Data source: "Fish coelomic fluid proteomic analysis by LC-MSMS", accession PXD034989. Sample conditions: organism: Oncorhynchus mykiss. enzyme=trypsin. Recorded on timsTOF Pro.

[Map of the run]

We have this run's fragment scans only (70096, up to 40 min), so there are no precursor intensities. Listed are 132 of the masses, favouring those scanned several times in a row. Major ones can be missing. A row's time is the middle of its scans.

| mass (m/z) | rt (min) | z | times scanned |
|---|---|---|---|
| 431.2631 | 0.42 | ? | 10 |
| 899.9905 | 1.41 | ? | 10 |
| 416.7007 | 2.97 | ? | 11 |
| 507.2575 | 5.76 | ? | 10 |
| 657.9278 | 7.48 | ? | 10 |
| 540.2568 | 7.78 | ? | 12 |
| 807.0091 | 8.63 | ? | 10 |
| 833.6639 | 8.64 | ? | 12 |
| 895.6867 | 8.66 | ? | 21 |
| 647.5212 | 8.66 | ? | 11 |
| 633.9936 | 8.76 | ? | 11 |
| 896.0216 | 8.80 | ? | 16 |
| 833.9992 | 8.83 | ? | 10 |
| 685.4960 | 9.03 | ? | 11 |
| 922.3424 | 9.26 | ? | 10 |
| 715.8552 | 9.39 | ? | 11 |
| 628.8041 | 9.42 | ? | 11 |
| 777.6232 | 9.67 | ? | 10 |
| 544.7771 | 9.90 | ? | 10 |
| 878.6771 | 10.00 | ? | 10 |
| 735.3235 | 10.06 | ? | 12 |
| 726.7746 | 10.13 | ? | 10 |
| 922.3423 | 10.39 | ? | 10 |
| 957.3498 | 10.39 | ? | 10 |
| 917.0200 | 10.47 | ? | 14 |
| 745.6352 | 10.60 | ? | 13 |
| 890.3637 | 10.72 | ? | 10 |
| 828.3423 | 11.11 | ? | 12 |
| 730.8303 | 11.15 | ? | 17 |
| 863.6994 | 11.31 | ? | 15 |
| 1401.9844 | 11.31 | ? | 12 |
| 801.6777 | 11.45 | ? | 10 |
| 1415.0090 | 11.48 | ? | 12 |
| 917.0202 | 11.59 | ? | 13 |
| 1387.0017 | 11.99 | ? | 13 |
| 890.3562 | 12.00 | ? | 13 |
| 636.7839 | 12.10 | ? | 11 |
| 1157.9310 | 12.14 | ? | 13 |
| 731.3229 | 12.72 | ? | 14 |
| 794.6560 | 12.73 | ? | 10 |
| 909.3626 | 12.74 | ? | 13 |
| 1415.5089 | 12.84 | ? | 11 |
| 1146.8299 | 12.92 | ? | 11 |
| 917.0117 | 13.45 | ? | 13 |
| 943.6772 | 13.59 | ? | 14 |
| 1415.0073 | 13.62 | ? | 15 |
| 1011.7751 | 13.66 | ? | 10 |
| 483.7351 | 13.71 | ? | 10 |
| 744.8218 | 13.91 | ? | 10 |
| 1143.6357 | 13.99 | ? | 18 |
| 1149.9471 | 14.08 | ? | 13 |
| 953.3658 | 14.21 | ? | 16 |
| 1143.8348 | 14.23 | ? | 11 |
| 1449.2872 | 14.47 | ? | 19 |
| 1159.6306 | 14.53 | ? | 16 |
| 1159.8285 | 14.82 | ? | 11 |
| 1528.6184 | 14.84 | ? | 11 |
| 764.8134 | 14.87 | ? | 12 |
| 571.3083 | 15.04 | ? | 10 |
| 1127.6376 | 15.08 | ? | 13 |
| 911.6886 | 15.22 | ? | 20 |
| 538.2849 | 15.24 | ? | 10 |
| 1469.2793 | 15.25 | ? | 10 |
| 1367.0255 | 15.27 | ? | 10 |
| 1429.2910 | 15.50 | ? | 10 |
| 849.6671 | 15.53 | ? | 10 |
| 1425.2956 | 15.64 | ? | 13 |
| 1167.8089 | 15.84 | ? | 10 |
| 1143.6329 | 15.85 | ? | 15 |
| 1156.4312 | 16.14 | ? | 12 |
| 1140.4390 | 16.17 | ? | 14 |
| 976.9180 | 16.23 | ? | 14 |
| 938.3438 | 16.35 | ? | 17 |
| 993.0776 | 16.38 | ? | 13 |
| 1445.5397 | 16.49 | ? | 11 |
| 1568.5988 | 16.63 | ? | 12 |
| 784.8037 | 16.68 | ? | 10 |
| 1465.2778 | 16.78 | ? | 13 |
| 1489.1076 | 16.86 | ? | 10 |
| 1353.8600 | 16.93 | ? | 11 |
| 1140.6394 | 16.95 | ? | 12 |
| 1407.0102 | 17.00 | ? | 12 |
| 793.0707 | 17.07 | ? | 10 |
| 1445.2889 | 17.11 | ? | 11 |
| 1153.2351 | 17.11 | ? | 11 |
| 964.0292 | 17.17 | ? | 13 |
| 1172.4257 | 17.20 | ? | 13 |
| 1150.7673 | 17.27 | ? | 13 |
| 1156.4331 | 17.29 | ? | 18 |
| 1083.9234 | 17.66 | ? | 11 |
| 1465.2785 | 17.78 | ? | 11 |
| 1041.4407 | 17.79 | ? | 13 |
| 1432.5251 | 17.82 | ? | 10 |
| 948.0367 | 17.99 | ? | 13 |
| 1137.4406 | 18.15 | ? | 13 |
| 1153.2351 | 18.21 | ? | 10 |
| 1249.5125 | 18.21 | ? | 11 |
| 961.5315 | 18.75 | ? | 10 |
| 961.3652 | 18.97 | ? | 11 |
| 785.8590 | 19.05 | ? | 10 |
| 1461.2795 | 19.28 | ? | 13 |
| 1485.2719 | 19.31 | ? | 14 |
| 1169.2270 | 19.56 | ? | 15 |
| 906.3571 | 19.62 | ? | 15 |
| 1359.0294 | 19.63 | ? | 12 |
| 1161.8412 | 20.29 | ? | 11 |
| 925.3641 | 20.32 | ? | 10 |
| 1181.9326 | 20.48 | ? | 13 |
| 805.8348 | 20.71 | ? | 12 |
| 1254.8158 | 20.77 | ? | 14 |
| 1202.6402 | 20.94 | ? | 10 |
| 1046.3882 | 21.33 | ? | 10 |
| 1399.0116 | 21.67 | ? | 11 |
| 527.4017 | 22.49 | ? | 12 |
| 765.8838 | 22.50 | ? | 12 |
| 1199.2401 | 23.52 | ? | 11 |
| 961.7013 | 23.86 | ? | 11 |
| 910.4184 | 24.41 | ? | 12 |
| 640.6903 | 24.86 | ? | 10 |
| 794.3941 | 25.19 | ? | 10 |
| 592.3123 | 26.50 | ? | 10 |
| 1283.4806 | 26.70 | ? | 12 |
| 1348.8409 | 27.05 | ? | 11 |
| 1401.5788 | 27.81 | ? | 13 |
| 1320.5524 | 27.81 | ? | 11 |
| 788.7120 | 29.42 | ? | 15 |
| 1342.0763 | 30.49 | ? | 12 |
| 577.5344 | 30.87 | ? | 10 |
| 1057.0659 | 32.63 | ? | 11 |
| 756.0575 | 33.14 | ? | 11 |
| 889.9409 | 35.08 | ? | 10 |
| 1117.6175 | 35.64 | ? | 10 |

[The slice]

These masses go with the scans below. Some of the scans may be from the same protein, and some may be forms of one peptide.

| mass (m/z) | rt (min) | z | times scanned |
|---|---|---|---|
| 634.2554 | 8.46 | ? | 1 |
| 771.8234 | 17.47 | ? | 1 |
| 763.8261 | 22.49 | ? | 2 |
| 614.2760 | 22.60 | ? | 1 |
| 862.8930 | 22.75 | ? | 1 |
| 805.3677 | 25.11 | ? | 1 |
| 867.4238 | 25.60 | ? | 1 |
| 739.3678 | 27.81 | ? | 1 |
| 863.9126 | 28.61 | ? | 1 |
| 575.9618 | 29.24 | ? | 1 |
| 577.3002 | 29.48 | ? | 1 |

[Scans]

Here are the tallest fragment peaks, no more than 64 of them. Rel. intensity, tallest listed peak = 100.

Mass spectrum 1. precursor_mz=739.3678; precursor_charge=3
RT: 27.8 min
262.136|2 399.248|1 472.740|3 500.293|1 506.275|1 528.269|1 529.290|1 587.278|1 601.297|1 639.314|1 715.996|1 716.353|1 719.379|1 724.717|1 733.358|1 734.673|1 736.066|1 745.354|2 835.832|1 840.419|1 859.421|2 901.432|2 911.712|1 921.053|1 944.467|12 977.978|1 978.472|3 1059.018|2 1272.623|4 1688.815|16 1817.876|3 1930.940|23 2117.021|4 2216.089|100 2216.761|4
Fragment annotation: 262.136 -> y2 | 472.740 -> y8^2 | 601.297 -> y10^2 | 733.358 -> p-H2O^3 | 745.354 -> int(PFKDEQ) | 944.467 -> y8 | 977.978 -> b16^2 | 1059.018 -> y17^2 | 1272.623 -> b10 | 1688.815 -> y14 | 1817.876 -> y15 | 1930.940 -> y16 | 2117.021 -> y17 | 2216.089 -> p
Candidate: VWLEPFKDEQPENVKDDK
Est. probability: 0.90

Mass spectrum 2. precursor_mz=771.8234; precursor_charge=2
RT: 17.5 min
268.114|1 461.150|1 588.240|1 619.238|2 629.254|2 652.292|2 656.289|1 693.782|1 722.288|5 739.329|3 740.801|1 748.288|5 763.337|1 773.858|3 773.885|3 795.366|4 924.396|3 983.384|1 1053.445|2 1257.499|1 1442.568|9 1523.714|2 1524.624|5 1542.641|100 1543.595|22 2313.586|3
Fragment annotation: 619.238 -> b5 | 629.254 -> y11^2 | 693.782 -> y12^2 | 748.288 -> b6 | 795.366 -> y7 | 924.396 -> y8 | 1053.445 -> y9 | 1257.499 -> y11 | 1542.641 -> p
Candidate: REGM(+15.99)EEGEFSEAR
Est. probability: 0.90

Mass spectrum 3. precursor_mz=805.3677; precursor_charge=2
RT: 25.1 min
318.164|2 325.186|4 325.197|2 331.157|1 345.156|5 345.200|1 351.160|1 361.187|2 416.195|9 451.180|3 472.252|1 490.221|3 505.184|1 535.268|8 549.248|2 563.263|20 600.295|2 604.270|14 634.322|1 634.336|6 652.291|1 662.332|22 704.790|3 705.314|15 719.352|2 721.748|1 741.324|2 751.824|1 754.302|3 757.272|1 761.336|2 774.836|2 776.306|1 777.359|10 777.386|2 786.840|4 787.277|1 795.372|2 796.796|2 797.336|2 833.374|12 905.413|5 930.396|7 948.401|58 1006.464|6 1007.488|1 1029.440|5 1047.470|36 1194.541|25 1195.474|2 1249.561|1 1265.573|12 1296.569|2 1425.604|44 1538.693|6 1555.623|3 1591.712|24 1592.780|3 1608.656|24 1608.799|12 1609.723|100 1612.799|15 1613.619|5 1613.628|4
Fragment annotation: 345.156 -> b3 | 361.187 -> y3 | 416.195 -> b4 | 490.221 -> y4 | 535.268 -> a5 | 563.263 -> b5 | 604.270 -> y5 | 634.336 -> a6 | 662.332 -> b6 | 704.790 -> y12-NH3^2 | 705.314 -> y6 | 761.336 -> y13-NH3^2 | 777.359 -> b7 | 833.374 -> y7 | 905.413 -> b8 | 930.396 -> y8-H2O | 948.401 -> y8 | 1006.464 -> b9 | 1047.470 -> y9 | 1194.541 -> y10 | 1249.561 -> b11 | 1265.573 -> y11 | 1425.604 -> y12 | 1538.693 -> y13 | 1609.723 -> p
Candidate: ALC(+57.02)AFVDQTNEEGR
Est. probability: 0.99

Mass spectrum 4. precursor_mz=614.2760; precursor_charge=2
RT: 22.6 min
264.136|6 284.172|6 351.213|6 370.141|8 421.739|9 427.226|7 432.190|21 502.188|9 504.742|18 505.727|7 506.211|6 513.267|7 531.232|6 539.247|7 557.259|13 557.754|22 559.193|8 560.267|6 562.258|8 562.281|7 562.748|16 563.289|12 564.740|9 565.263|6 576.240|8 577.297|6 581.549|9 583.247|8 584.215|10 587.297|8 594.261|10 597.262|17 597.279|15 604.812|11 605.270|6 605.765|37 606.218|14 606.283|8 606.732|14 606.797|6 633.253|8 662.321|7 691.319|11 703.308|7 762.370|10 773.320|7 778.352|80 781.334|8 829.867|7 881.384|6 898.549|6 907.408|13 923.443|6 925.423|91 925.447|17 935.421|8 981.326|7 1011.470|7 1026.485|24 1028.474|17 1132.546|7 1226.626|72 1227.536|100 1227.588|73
Fragment annotation: 284.172 -> y2 | 432.190 -> b4-H2O | 504.742 -> y8-H2O^2 | 557.259 -> y9^2 | 562.281 -> y4 | 605.270 -> p-H2O^2 | 605.765 -> p-NH3^2 | 691.319 -> y5 | 778.352 -> y6 | 907.408 -> y7-H2O | 925.423 -> y7 | 1026.485 -> y8
Candidate: NSTFSEMFHK
Est. probability: 0.99

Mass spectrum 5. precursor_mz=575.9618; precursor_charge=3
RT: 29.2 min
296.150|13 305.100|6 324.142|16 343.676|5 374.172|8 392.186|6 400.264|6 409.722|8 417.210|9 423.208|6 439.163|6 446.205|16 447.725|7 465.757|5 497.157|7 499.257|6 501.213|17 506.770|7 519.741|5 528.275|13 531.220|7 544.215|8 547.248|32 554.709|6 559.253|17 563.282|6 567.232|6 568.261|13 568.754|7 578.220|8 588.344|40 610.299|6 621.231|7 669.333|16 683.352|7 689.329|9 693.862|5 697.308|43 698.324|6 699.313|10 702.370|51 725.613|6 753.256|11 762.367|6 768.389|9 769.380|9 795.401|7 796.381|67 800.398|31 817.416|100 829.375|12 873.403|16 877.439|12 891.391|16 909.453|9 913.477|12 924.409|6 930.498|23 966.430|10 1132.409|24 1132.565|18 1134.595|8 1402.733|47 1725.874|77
Fragment annotation: 296.150 -> a2 | 324.142 -> b2 | 343.676 -> y6-NH3^2 | 374.172 -> int(PFE) | 400.264 -> y3 | 465.757 -> y8^2 | 506.770 -> y9-NH3^2 | 568.261 -> b4 | 588.344 -> y5 | 697.308 -> b5 | 796.381 -> b6 | 800.398 -> y7-NH3 | 817.416 -> y7 | 909.453 -> b7 | 913.477 -> y8-NH3 | 930.498 -> y8 | 1402.733 -> y12 | 1725.874 -> p
Candidate: HWPFEVINDSTRPK
Est. probability: 0.99

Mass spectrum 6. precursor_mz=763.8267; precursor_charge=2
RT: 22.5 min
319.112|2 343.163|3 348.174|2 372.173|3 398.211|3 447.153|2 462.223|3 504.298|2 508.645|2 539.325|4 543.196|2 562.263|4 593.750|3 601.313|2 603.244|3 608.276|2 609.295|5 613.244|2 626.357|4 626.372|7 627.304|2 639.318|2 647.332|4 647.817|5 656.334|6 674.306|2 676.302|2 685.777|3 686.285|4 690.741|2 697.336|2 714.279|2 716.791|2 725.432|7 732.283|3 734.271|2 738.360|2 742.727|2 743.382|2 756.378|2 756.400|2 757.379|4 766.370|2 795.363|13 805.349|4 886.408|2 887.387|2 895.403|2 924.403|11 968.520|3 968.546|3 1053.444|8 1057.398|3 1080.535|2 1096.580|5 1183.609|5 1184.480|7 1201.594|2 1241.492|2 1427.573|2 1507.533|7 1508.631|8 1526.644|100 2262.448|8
Relative to scan 2, this peptide measures about 15.99 Da lighter. The peaks in common include scan 2's y7, y8 and y9. Shifted by that mass, divided by the ion's charge: scan 2's b5 to 603.244, b6 to 732.283, y11 to 1241.492, y12^2 to 685.777.
Fragment annotation: 462.223 -> y4 | 603.244 -> b5 | 609.295 -> y5 | 685.777 -> y12^2 | 714.279 -> b6-H2O | 732.283 -> b6 | 795.363 -> y7 | 924.403 -> y8 | 1053.444 -> y9 | 1184.480 -> y10 | 1241.492 -> y11 | 1526.644 -> p
Candidate: REGMEEGEFSEAR
Est. probability: 0.99

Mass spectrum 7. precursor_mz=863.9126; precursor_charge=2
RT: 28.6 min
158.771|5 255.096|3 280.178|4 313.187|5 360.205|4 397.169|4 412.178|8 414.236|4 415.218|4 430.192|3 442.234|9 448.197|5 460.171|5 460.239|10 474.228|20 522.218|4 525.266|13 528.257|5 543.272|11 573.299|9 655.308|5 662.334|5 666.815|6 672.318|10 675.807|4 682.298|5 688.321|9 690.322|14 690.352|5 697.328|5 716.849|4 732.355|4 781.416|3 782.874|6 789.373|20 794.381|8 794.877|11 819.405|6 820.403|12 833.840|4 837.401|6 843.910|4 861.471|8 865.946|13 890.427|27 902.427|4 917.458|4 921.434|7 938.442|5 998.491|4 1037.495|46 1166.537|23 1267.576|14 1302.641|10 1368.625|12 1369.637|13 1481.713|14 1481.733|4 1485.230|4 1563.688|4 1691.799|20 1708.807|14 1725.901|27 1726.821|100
Fragment annotation: 442.234 -> b5-H2O | 460.239 -> b5 | 474.228 -> y4 | 543.272 -> b6-H2O | 573.299 -> y5 | 662.334 -> a7 | 672.318 -> b7-H2O | 675.807 -> y12-H2O^2 | 688.321 -> y6 | 690.322 -> b7 | 732.355 -> y13-H2O^2 | 782.874 -> y14-H2O^2 | 789.373 -> y7 | 820.403 -> y15^2 | 837.401 -> b8 | 890.427 -> y8 | 938.442 -> b9 | 1037.495 -> y9 | 1166.537 -> y10 | 1267.576 -> y11 | 1368.625 -> b13 | 1369.637 -> b13 M+1 | 1481.713 -> y13 | 1726.821 -> p
Candidate: SGTITTEFTTDVDSPR
Est. probability: 0.99

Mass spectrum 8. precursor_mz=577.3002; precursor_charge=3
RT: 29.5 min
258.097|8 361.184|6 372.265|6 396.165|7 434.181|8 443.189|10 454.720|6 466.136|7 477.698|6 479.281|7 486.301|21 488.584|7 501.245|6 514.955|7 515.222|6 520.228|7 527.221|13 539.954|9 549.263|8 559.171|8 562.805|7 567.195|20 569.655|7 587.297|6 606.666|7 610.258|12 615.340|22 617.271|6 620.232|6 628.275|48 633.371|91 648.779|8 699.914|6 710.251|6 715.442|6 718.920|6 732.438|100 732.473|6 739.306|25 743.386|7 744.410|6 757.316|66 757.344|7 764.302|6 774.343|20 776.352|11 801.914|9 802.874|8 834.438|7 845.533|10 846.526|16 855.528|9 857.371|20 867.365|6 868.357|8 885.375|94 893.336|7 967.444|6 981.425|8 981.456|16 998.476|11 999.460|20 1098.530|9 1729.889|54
Fragment annotation: 372.265 -> y3 | 434.181 -> b7-H2O^2 | 443.189 -> b7^2 | 486.301 -> y4 | 515.222 -> int(EHFT) | 527.221 -> b4 | 549.263 -> b9^2 | 610.258 -> b5-H2O | 628.275 -> b5 | 633.371 -> y5 | 732.438 -> y6 | 739.306 -> b6-H2O | 744.410 -> y12^2 | 757.316 -> b6 | 845.533 -> y7 | 867.365 -> b7-H2O | 868.357 -> b7-NH3 | 885.375 -> b7 | 981.425 -> b8-NH3 | 998.476 -> b8 | 1729.889 -> p
Candidate: (+42.01)-AEHFTEQIVFNKPK
Est. probability: 0.99

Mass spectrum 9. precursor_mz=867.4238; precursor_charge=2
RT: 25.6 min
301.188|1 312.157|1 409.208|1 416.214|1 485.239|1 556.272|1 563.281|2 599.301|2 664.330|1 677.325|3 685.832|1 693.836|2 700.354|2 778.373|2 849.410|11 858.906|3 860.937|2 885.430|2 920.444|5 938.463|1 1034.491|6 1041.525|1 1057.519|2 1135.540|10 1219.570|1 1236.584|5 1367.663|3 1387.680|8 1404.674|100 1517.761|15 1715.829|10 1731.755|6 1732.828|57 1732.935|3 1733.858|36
Fragment annotation: 301.188 -> y3 | 312.157 -> b3-H2O | 409.208 -> b4-H2O | 416.214 -> y4 | 556.272 -> int(PATTNA) | 563.281 -> y5 | 599.301 -> b6 | 677.325 -> y6 | 693.836 -> y14-H2O^2 | 700.354 -> b7 | 778.373 -> y7 | 849.410 -> y8 | 858.906 -> p-NH3^2 | 885.430 -> b9 | 920.444 -> y9 | 938.463 -> b10-H2O | 1034.491 -> y10 | 1057.519 -> b11 | 1135.540 -> y11 | 1219.570 -> y12-NH3 | 1236.584 -> y12 | 1404.674 -> y14 | 1517.761 -> y15
Candidate: ESLPATTNAATNFDGPK
Est. probability: 0.99

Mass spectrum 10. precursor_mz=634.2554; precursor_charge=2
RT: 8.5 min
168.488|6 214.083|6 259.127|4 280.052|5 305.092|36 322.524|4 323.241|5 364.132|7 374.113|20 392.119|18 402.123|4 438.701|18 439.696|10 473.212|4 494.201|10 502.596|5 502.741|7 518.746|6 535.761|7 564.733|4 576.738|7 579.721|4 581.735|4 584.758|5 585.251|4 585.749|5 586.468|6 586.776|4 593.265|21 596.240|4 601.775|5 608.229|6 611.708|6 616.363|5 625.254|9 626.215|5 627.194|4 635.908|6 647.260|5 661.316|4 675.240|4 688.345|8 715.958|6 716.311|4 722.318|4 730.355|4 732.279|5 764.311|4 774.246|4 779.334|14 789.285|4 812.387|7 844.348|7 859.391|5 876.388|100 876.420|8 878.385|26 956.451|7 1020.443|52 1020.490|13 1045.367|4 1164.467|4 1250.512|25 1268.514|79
Fragment annotation: 305.092 -> b3 | 364.132 -> a4 | 374.113 -> b4-H2O | 392.119 -> b4 | 438.701 -> y7^2 | 473.212 -> y8-H2O^2 | 581.735 -> y10-H2O^2 | 625.254 -> p-H2O^2 | 722.318 -> y5 | 779.334 -> y6 | 876.388 -> y7 | 1020.443 -> y9
Candidate: SC(+57.02)GSPGQC(+57.02)C(+57.02)VR
Est. probability: 0.98

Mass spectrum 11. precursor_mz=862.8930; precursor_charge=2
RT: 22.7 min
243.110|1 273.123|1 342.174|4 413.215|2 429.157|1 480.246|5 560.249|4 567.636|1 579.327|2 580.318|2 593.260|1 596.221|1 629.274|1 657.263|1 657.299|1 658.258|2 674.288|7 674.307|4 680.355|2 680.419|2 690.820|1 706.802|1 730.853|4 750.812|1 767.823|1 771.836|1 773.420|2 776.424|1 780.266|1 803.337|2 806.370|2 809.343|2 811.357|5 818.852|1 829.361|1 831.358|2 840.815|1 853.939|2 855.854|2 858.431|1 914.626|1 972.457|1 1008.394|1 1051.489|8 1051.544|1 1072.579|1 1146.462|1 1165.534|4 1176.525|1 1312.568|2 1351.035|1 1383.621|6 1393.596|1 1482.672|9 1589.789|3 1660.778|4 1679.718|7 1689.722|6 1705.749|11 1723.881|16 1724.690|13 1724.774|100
Fragment annotation: 243.110 -> b2 | 342.174 -> b3 | 413.215 -> b4 | 480.246 -> y4 | 560.249 -> b5 | 657.263 -> b6-NH3 | 674.288 -> b6 | 680.355 -> y6 | 1051.489 -> y9 | 1146.462 -> b10 | 1165.534 -> y10 | 1312.568 -> y11 | 1383.621 -> y12 | 1482.672 -> y13 | 1724.774 -> p
Candidate: NQVAM(+15.99)NPC(+57.02)NTVFDAK
Est. probability: 0.99

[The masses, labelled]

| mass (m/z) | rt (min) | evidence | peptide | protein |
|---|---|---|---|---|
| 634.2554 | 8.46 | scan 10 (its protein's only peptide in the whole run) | SC(+57.02)GSPGQC(+57.02)C(+57.02)VR | Sodium/potassium/calcium exchanger 3 (A0A6P6KGP6) (rests on one peptide) |
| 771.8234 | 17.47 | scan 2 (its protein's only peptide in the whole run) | REGM(+15.99)EEGEFSEAR | Tubulin alpha chain (A0A060WER4) (rests on one peptide) |
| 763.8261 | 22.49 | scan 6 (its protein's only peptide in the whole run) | REGMEEGEFSEAR | Tubulin alpha chain (A0A060WER4) (rests on one peptide) |
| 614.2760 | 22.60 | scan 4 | NSTFSEMFHK | transketolase (A0A8K9UFN5) |
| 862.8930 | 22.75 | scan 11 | NQVAM(+15.99)NPC(+57.02)NTVFDAK | hsc71 |
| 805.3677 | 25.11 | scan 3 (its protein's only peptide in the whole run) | ALC(+57.02)AFVDQTNEEGR | Si:dkey-87o1.2 (A0A8C7LRY1) (rests on one peptide) |
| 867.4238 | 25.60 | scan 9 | ESLPATTNAATNFDGPK | Zmp:0000000846 (A0A060XDH3) |
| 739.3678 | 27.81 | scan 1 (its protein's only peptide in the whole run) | VWLEPFKDEQPENVKDDK | c1qa (rests on one peptide) |
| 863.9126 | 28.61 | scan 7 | SGTITTEFTTDVDSPR | Zmp:0000000846 (A0A060XDH3) |
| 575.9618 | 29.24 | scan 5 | HWPFEVINDSTRPK | hsc71 |
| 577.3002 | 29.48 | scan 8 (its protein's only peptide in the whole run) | (+42.01)-AEHFTEQIVFNKPK | Adenosine deaminase (A0A8C7SDE9) (rests on one peptide) |

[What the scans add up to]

- Scans 5 and 11: 2 peptides of Heat shock cognate 70 kDa protein (hsc71, P08108, Oncorhynchus mykiss). These scans cover residues 57-71 and 89-102 of its 651 residues.
- Scans 7 and 9: 2 peptides of Zmp:0000000846 (GSONMT00062358001, A0A060XDH3, Oncorhynchus mykiss). These scans cover residues 671-687 and 2141-2156 of its 2466 residues.